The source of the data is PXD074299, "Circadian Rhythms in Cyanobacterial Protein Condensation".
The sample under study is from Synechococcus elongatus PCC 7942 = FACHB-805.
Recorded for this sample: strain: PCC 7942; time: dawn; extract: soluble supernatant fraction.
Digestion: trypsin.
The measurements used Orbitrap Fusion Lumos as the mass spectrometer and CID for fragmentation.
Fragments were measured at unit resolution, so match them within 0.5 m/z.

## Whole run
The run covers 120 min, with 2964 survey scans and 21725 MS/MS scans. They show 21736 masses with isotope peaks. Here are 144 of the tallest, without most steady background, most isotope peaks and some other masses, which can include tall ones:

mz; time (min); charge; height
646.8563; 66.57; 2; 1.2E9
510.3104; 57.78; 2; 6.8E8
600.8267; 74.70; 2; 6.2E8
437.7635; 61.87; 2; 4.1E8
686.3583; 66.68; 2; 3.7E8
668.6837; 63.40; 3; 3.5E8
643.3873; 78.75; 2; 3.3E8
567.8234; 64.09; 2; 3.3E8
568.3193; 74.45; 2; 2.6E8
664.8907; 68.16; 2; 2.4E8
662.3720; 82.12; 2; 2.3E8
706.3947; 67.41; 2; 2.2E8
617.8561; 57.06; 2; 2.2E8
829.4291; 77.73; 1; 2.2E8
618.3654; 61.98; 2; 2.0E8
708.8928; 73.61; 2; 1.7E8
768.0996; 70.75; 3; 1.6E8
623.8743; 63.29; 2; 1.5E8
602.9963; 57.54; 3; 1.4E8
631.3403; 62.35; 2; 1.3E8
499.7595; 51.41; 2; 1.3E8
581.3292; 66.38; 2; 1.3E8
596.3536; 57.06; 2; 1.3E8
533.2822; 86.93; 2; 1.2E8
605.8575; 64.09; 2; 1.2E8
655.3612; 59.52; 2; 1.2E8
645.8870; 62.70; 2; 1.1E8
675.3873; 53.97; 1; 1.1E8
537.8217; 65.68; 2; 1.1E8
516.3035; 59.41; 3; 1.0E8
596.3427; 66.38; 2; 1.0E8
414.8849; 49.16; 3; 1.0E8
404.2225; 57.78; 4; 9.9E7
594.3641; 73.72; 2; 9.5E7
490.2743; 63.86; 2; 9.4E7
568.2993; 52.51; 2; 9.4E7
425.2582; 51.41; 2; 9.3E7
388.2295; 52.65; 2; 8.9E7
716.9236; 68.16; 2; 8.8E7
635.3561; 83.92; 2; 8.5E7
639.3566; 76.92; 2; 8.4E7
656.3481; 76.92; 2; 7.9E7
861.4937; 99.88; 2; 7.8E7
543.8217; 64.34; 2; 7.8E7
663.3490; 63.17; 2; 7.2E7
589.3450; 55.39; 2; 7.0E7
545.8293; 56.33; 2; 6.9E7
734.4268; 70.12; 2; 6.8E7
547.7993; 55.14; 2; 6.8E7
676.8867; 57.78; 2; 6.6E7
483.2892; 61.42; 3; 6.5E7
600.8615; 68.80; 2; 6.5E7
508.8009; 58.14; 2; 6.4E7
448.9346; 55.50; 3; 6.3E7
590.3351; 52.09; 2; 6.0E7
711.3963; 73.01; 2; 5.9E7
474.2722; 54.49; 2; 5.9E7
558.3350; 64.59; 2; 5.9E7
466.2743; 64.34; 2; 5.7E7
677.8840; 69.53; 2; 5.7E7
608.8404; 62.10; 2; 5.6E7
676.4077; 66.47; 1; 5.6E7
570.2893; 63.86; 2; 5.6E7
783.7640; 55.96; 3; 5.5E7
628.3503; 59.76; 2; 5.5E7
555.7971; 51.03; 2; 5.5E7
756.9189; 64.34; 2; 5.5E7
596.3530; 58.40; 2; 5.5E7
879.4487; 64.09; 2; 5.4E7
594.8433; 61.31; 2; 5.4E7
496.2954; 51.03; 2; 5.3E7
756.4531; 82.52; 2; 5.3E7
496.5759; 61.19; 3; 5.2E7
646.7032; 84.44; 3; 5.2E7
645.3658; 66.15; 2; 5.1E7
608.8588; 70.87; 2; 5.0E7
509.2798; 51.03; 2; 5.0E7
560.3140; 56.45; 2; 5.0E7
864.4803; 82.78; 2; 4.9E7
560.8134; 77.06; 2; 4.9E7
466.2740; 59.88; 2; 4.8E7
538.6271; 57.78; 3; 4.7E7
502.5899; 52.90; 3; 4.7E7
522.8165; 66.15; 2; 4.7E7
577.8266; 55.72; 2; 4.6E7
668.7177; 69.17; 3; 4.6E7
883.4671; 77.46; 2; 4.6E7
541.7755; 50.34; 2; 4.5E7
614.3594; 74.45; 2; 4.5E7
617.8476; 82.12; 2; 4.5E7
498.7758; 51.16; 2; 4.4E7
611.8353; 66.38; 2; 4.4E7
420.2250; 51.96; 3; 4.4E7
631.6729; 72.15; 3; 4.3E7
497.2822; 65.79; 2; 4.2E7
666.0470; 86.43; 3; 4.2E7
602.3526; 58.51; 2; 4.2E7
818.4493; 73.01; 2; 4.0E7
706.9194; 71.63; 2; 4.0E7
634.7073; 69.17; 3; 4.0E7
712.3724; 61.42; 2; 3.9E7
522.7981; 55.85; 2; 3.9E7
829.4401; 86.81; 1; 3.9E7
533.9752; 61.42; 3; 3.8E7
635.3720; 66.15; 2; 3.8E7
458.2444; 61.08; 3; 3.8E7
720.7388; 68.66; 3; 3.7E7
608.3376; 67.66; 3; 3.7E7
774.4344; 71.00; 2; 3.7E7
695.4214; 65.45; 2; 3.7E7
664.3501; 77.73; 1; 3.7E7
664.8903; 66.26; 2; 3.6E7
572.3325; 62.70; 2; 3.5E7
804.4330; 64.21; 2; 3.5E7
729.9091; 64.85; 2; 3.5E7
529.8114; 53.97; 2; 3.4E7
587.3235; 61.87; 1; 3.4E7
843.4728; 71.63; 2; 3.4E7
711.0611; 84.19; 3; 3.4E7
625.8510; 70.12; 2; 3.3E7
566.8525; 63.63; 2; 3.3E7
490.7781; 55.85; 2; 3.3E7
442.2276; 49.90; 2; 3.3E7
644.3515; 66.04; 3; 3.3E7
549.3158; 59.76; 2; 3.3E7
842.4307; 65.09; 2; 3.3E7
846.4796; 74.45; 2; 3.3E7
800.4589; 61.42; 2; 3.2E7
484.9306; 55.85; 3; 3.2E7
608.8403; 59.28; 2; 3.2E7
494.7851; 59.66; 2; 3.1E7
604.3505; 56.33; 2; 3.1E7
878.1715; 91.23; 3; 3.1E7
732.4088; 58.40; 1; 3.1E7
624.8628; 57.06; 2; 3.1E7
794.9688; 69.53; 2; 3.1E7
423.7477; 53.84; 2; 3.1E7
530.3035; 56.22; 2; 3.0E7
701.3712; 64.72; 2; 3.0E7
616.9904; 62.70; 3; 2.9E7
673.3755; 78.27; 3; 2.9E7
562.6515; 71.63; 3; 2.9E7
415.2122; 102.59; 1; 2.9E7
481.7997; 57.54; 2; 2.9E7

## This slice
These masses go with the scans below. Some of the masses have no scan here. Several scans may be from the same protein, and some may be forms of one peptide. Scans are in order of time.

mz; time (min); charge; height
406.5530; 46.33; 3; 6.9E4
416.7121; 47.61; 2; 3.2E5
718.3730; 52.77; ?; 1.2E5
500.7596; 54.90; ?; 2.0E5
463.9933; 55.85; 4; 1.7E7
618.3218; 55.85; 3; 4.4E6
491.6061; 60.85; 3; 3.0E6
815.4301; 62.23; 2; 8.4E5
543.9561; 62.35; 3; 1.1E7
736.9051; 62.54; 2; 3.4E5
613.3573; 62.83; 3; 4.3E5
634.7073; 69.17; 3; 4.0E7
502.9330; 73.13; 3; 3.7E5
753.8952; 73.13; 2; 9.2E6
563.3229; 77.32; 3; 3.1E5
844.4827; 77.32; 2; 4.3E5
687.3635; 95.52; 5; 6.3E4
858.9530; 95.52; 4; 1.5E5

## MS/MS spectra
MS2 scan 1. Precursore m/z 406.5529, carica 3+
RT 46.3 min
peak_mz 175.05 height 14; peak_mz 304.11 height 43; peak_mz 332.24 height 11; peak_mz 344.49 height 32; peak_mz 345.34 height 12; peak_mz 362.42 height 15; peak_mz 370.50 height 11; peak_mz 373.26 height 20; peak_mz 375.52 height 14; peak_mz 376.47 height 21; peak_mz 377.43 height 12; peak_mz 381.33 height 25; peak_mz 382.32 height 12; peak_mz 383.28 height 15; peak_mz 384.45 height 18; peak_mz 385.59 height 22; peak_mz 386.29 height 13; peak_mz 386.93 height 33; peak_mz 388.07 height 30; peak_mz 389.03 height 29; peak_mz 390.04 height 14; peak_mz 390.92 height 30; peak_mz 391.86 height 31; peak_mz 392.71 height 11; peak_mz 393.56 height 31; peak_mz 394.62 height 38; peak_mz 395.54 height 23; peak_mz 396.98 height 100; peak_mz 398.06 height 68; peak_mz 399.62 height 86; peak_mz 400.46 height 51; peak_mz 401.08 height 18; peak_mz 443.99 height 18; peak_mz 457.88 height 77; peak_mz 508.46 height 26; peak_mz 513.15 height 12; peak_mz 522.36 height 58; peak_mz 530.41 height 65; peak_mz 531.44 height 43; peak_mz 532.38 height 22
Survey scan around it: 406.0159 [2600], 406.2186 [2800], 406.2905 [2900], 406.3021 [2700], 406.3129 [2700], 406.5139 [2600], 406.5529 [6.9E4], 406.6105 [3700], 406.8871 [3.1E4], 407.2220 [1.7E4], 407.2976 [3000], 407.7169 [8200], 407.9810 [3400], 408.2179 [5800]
First choice: (+229.16)-SSQRPEER (0.98)
Source protein: DUF1980 domain-containing protein (Synpcc7942_0435, Q31R52)
Interpreted peaks: 175.05 y1+, 304.11 y2+, 386.29 b2-H2O+, 393.56 b5++, 457.88 b6++, 522.36 b7++, 530.41 y4+

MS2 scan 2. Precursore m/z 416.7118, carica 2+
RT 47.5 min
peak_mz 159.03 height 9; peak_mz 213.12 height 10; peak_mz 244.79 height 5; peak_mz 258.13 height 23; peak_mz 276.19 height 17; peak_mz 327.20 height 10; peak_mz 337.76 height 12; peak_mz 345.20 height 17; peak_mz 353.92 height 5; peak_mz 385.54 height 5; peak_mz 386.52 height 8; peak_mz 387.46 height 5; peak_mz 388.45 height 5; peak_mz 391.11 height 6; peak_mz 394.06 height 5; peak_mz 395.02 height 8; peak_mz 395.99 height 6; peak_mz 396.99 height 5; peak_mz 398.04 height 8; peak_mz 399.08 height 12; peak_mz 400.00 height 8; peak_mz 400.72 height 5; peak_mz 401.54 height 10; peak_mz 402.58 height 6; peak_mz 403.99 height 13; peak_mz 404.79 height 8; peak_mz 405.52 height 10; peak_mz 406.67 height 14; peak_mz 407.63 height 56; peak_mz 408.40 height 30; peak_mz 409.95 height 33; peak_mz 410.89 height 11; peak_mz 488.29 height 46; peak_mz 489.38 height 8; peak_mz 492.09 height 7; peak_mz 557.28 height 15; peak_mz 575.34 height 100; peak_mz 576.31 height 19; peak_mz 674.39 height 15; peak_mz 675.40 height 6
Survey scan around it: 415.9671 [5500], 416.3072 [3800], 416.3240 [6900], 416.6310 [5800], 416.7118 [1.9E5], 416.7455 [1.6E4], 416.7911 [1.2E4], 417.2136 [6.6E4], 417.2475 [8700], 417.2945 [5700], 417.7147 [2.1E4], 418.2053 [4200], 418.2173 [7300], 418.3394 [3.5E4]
First choice: TGVSPDTR (0.99)
Source protein: Small ribosomal subunit protein uS13 (rpsM, Q31L28)
Interpreted peaks: 159.03 b2+, 244.79 y4++, 258.13 b3+, 276.19 y2+, 327.20 b4-H2O+, 337.76 y6++, 345.20 b4+, 391.11 y3+, 407.63 prec-H2O++, 488.29 y4+, 489.38 y4+ 13C, 557.28 b6+, 575.34 y5+, 576.31 y5+ 13C, 674.39 y6+, 675.40 y6+ 13C

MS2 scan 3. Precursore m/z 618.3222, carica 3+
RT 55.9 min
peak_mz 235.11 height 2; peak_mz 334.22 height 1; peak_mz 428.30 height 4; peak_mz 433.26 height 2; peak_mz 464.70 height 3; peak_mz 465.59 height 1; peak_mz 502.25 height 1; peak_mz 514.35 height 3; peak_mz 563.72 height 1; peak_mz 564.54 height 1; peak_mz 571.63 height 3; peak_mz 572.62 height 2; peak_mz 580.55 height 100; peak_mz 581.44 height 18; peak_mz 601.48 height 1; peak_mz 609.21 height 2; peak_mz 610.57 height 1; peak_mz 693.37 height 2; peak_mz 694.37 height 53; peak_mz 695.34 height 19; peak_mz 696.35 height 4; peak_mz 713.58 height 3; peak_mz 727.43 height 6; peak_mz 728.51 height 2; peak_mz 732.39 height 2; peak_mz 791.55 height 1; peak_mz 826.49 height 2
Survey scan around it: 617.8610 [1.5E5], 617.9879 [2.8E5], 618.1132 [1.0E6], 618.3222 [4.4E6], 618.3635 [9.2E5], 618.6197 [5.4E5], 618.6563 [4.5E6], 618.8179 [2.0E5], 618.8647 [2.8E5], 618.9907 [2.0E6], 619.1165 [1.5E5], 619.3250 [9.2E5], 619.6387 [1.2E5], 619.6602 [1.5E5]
First choice: (+229.16)-GEYDPHVVPSDRPR (0.90)
Source protein: NAD(P)H-quinone oxidoreductase subunit I (ndhI, Q31NJ5)
Interpreted peaks: 428.30 y3+, 464.70 b6++, 514.35 b7++, 580.55 y10++, 694.37 b4+, 695.34 b4+ 13C, 713.58 b11++, 727.43 y6+, 728.51 y6+ 13C, 826.49 y7+

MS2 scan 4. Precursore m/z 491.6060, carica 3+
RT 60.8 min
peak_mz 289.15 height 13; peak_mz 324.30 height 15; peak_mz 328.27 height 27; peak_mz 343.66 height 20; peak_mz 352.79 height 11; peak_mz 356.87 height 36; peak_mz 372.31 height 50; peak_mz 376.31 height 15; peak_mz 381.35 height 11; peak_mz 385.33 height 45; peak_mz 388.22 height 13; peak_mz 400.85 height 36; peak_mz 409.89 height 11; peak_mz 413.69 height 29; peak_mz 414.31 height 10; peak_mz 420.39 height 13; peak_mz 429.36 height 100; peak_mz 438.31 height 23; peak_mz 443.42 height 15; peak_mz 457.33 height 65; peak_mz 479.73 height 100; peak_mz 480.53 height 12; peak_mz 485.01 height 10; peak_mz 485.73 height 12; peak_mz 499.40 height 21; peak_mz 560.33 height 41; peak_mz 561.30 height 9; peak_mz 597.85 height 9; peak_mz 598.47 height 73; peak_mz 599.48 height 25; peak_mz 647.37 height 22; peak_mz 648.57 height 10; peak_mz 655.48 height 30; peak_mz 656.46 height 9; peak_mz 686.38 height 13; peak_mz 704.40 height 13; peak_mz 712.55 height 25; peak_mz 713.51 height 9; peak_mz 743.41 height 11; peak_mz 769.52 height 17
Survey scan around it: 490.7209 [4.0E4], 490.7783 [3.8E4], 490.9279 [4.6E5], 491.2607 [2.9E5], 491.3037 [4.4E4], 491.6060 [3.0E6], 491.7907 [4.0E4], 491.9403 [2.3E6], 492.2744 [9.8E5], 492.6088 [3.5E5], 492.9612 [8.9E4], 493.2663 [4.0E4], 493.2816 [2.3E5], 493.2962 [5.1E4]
First choice: (+229.16)-VIGVGGGGSN(+0.98)GVNR (0.80)
Source protein: Cell division protein FtsZ (ftsZ, O85785), if the peptide is right
Interpreted peaks: 289.15 y2+, 324.30 y6++, 352.79 y7++, 376.31 b7-H2O++, 381.35 y8++, 385.33 b7++, 388.22 y3+, 409.89 y9++, 438.31 y10++, 457.33 b9++, 485.73 prec-H2O+++, 499.40 b3+, 560.33 y5+, 561.30 y5+ 13C, 598.47 b4+, 599.48 b4+ 13C, 647.37 y6+, 655.48 b5+, 656.46 b5+ 13C, 704.40 y7+, 712.55 b6+, 713.51 b6+ 13C, 769.52 b7+

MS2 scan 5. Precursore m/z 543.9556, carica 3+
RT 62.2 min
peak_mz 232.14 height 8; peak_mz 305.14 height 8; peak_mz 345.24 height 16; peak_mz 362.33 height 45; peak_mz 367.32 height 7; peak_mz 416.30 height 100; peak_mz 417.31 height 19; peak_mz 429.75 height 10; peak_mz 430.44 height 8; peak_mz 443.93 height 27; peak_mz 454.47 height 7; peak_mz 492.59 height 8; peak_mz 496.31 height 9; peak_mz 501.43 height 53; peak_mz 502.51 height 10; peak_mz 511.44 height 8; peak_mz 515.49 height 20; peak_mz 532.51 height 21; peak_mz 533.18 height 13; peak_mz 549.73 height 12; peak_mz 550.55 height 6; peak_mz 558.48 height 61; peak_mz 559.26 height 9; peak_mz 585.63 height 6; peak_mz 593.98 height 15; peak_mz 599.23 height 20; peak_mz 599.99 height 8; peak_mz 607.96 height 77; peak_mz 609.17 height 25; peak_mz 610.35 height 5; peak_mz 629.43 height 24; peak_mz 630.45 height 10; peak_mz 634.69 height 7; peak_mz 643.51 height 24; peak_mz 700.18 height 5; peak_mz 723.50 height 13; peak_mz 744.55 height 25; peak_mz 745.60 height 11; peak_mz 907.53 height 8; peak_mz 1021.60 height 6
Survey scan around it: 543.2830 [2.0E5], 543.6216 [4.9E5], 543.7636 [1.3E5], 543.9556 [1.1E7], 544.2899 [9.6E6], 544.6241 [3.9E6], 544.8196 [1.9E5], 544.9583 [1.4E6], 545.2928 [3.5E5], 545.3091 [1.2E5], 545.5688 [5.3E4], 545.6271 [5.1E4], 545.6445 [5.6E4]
First choice: (+229.16)-HELNYDNVALGR (0.99)
Source protein: NAD(P)H-quinone oxidoreductase subunit I (ndhI, Q31NJ5)
Interpreted peaks: 232.14 y2+, 305.14 b3++, 345.24 y3+, 362.33 b4++, 367.32 b1+, 416.30 y4+, 417.31 y4+ 13C, 443.93 b5++, 454.47 y8++, 496.31 b2+, 501.43 b6++, 511.44 y9++, 515.49 y5+, 558.48 b7++, 607.96 b8++, 629.43 y6+, 630.45 y6+ 13C, 643.51 b9++, 700.18 b10++, 723.50 b4+, 744.55 y7+, 745.60 y7+ 13C, 907.53 y8+, 1021.60 y9+

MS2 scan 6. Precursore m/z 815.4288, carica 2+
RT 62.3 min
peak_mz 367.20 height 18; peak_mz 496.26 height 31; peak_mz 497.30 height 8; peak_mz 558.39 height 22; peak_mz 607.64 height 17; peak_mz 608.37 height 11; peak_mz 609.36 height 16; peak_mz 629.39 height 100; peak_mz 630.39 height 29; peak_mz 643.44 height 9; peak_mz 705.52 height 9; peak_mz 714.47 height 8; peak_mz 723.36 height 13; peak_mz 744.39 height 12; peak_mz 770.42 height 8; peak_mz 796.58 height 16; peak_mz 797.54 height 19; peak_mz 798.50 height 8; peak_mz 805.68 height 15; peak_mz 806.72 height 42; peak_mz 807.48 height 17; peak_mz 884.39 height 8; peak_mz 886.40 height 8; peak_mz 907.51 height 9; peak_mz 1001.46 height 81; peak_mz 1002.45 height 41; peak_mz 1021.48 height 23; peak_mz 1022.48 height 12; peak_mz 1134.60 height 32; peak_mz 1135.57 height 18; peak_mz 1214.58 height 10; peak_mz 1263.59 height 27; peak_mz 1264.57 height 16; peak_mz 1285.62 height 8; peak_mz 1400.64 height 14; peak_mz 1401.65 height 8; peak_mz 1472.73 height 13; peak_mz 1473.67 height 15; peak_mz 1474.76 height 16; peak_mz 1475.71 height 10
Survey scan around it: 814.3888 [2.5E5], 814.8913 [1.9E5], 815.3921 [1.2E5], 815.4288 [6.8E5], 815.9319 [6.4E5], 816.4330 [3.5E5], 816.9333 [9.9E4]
The same neutral mass as scan 5, in a different charge state and at about the same time. Recurring here: that scan's b2+, b4+, b7++, b9++, y6+, y7+, y8+ and y9+.
First choice: (+229.16)-HELNYDNVALGR (0.99)
Source protein: NAD(P)H-quinone oxidoreductase subunit I (ndhI, Q31NJ5)
Interpreted peaks: 367.20 b1+, 496.26 b2+, 558.39 b7++, 609.36 b3+, 629.39 y6+, 630.39 y6+ 13C, 643.44 b9++, 723.36 b4+, 744.39 y7+, 806.72 prec-H2O++, 886.40 b5+, 907.51 y8+, 1001.46 b6+, 1002.45 b6+ 13C, 1021.48 y9+, 1022.48 y9+ 13C, 1134.60 y10+, 1135.57 y10+ 13C, 1214.58 b8+, 1263.59 y11+, 1264.57 y11+ 13C, 1285.62 b9+

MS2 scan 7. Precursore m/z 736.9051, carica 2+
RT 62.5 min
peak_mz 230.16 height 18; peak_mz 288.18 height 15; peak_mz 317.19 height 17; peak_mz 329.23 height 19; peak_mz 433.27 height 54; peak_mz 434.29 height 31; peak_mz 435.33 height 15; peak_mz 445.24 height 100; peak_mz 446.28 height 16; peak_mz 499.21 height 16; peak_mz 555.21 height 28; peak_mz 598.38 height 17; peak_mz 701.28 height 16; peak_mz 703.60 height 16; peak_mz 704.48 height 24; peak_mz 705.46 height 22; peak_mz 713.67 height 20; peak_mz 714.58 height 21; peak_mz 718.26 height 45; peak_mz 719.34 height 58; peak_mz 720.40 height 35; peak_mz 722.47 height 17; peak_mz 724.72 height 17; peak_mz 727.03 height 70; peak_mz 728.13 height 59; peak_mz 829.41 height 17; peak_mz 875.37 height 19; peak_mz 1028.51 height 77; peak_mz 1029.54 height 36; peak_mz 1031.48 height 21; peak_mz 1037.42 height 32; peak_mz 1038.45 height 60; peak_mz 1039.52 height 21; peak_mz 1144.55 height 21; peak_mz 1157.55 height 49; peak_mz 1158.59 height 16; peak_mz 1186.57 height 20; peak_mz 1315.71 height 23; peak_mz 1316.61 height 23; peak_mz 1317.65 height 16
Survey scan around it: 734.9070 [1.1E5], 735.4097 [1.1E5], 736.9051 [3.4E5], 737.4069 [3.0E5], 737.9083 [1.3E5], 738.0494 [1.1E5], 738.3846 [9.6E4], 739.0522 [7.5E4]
First choice: (+229.16)-VIGVGGGGSN(+0.98)GVNR (0.80)
Source protein: Cell division protein FtsZ (ftsZ, O85785), if the peptide is right
Interpreted peaks: 329.23 b1+, 445.24 y4+, 446.28 y4+ 13C, 499.21 b3+, 598.38 b4+, 704.48 y7+, 875.37 y10+, 1028.51 b10+, 1029.54 b10+ 13C, 1031.48 y12+, 1144.55 y13+

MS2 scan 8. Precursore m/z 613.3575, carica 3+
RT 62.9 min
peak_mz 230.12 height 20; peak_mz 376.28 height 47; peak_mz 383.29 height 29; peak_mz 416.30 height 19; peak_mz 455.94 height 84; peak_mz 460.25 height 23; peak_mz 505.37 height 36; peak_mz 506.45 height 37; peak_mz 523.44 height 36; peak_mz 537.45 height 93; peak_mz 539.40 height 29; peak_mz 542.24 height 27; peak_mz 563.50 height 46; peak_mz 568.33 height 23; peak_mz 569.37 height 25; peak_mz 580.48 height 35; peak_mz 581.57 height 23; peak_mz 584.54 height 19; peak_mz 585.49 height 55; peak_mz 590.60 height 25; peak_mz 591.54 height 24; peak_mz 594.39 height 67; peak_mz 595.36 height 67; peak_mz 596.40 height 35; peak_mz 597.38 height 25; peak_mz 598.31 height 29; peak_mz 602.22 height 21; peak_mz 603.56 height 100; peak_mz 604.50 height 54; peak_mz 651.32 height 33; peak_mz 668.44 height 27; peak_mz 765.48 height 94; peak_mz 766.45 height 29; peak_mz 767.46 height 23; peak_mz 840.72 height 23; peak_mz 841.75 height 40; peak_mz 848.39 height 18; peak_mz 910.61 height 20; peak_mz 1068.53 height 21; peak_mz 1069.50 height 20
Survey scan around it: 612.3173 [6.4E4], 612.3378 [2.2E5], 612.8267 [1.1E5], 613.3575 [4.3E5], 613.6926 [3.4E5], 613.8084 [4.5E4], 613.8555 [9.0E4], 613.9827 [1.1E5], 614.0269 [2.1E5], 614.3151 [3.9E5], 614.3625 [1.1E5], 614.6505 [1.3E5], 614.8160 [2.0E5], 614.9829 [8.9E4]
First choice: (+229.16)-RPVTVQYPYEK(+229.16) (0.99)
Source protein: NAD(P)H-quinone oxidoreductase subunit I (ndhI, Q31NJ5)
Interpreted peaks: 376.28 y1+, 455.94 b6++, 505.37 y2+, 537.45 b7++, 569.37 y7-H2O++, 668.44 y3+, 765.48 y4+, 766.45 y4+ 13C, 910.61 b6+

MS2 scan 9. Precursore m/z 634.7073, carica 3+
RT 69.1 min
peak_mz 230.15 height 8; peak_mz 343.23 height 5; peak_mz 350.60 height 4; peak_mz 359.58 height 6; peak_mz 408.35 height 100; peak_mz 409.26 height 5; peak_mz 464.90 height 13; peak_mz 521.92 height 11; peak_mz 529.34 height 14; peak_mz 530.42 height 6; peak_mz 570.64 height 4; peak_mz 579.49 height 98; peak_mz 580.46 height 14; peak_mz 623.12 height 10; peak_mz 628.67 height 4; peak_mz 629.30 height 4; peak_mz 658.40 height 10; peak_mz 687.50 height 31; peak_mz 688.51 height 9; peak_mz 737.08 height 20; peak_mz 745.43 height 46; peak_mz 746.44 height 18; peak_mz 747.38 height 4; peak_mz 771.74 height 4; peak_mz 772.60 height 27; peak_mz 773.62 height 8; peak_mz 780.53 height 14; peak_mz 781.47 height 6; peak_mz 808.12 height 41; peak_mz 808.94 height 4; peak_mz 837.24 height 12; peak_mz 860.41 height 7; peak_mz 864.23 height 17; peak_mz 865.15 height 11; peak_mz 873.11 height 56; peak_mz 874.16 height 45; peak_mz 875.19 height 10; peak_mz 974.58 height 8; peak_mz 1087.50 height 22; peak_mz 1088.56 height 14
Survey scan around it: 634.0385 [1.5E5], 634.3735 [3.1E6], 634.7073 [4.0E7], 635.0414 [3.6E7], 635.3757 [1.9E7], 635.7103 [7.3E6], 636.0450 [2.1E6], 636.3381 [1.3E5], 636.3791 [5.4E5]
First choice: (+229.16)-IK(+229.16)DLNDSEVAALR (0.99)
Source protein: Small ribosomal subunit protein uS13 (rpsM, Q31L28)
Interpreted peaks: 343.23 b1+, 408.35 b3++, 464.90 b4++, 521.92 b5++, 529.34 y5+, 530.42 y5+ 13C, 579.49 b6++, 623.12 b7++, 658.40 y6+, 687.50 b8++, 737.08 b9++, 745.43 y7+, 746.44 y7+ 13C, 772.60 b10++, 780.53 y12++, 808.12 b11++, 860.41 y8+, 974.58 y9+, 1087.50 y10+, 1088.56 y10+ 13C

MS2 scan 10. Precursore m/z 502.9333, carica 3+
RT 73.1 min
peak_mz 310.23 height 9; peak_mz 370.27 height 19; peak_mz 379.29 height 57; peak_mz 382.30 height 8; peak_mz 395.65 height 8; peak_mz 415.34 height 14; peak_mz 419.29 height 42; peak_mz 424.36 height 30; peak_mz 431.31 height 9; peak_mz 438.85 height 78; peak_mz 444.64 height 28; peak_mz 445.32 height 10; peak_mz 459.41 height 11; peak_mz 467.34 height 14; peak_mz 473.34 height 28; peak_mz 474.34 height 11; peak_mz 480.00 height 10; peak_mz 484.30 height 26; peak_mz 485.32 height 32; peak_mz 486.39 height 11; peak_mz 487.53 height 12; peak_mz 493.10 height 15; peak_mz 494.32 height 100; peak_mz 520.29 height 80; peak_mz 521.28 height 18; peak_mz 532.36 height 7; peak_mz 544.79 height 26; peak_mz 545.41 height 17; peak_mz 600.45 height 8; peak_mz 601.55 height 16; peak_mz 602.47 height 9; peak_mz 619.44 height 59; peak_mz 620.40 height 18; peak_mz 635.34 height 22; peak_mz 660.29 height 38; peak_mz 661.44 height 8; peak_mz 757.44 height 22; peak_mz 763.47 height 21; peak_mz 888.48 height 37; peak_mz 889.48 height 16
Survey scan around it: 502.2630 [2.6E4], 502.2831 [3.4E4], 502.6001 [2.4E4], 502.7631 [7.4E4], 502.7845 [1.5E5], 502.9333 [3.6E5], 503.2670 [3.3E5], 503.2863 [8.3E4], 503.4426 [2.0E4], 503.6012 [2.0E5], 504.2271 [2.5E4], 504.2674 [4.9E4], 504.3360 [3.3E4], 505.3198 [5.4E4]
First choice: (+229.16)-VTDDPMVTPFR (0.99)
Source protein: NAD(P)H-quinone oxidoreductase subunit I (ndhI, Q31NJ5)
Interpreted peaks: 310.23 y5++, 370.27 b5-H2O++, 379.29 b5++, 419.29 y3+, 424.36 y7++, 485.32 b7-H2O++, 494.32 b7++, 520.29 y4+, 521.28 y4+ 13C, 544.79 b8++, 545.41 b3+, 619.44 y5+, 620.40 y5+ 13C, 660.29 b4+, 661.44 b4+ 13C, 757.44 b5+, 888.48 b6+, 889.48 b6+ 13C

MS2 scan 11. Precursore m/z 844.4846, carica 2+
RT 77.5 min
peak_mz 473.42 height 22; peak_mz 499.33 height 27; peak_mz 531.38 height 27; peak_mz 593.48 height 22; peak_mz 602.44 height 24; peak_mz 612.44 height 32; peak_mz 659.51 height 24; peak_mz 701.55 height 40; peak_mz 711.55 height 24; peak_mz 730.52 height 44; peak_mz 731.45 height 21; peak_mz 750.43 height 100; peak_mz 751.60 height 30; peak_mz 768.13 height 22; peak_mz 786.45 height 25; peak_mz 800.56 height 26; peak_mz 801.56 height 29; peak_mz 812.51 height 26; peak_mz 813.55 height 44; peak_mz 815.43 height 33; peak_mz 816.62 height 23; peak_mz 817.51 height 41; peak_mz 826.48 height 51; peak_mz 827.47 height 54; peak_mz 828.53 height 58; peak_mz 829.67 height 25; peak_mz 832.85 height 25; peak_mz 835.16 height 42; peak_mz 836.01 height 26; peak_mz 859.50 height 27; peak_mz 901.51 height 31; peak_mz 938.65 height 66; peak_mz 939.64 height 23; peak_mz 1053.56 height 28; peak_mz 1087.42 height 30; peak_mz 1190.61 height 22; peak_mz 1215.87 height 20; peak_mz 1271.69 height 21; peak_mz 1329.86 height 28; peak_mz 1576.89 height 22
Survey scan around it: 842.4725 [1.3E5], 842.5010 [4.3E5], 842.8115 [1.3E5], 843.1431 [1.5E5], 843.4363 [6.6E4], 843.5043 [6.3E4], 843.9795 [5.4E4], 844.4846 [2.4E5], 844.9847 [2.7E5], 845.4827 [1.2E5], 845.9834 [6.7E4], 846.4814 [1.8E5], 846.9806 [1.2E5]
First choice: (+229.16)-ELYDVQVLPQVR (0.98)
Source protein: Conserved hypothetical protein CHP03032 domain-containing protein (Synpcc7942_1336, Q31NK3)
Interpreted peaks: 499.33 y4+, 612.44 y5+, 711.55 y6+, 750.43 b4+, 751.60 b4+ 13C, 835.16 prec-H2O++, 938.65 y8+, 939.64 y8+ 13C, 1053.56 y9+, 1329.86 y11+

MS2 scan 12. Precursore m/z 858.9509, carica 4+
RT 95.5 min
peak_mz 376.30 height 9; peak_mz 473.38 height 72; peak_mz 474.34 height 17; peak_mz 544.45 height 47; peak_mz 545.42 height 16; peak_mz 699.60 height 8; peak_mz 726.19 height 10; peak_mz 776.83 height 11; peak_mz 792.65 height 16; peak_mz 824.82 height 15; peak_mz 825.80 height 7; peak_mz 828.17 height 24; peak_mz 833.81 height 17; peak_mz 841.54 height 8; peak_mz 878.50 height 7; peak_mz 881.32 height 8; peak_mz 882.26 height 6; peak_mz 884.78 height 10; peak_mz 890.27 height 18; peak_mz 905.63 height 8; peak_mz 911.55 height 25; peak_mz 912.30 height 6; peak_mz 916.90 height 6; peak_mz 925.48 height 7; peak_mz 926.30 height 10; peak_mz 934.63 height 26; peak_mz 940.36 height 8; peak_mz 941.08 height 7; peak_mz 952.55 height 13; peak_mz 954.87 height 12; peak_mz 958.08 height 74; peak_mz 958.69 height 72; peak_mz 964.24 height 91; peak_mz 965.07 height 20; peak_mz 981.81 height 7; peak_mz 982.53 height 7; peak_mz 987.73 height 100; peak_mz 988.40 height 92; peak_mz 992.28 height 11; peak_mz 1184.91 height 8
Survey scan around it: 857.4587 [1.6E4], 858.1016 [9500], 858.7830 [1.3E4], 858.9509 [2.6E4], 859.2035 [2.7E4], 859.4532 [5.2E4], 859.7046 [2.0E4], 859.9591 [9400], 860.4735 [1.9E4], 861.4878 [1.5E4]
First choice: (+229.16)-M(+15.99)ISSDVSGVEFWALNTDAQALLHSAAPK(+229.16) (0.90)
Source protein: Cell division protein FtsZ (ftsZ, O85785)
Interpreted peaks: 376.30 y1+, 473.38 y2+, 474.34 y2+ 13C, 544.45 y3+, 545.42 y3+ 13C, 699.60 b11++, 726.19 y12++, 792.65 b12++, 833.81 y14++, 878.50 b6+, 884.78 b14++, 890.27 y15++, 925.48 y16++, 934.63 y7-H2O+, 952.55 y7+, 992.28 b16++, 1184.91 b20++

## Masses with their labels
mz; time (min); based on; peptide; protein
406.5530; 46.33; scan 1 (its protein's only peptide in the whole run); (+229.16)-SSQRPEER; DUF1980 domain-containing protein (Q31R52) (rests on one peptide)
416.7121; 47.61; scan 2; TGVSPDTR; rpsM
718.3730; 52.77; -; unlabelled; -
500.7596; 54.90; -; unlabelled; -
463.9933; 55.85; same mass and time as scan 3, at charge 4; (+229.16)-GEYDPHVVPSDRPR; ndhI
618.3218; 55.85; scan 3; (+229.16)-GEYDPHVVPSDRPR; ndhI
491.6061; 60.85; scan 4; (+229.16)-VIGVGGGGSN(+0.98)GVNR (uncertain); ftsZ, if the peptide is right
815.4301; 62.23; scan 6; (+229.16)-HELNYDNVALGR; ndhI
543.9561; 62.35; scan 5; (+229.16)-HELNYDNVALGR; ndhI
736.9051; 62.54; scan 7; (+229.16)-VIGVGGGGSN(+0.98)GVNR (uncertain); ftsZ, if the peptide is right
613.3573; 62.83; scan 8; (+229.16)-RPVTVQYPYEK(+229.16); ndhI
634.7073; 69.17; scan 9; (+229.16)-IK(+229.16)DLNDSEVAALR; rpsM
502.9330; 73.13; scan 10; (+229.16)-VTDDPMVTPFR; ndhI
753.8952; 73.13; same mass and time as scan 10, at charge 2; (+229.16)-VTDDPMVTPFR; ndhI
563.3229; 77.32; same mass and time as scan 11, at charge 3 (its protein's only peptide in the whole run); (+229.16)-ELYDVQVLPQVR; Conserved hypothetical protein CHP03032 domain-containing protein (Q31NK3) (rests on one peptide)
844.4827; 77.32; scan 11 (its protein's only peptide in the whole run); (+229.16)-ELYDVQVLPQVR; Conserved hypothetical protein CHP03032 domain-containing protein (Q31NK3) (rests on one peptide)
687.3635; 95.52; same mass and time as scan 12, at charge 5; (+229.16)-M(+15.99)ISSDVSGVEFWALNTDAQALLHSAAPK(+229.16); ftsZ
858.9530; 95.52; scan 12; (+229.16)-M(+15.99)ISSDVSGVEFWALNTDAQALLHSAAPK(+229.16); ftsZ

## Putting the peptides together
- Scans 2 and 9: 2 peptides of Small ribosomal subunit protein uS13 (rpsM, Q31L28). These scans cover residues 37-57 of its 125 residues.
- Scans 3, 5, 6, 8 and 10: 4 peptides of NAD(P)H-quinone oxidoreductase subunit I (ndhI, Q31NJ5). These scans cover residues 36-46, 133-144, 149-159 and 167-180 of its 202 residues.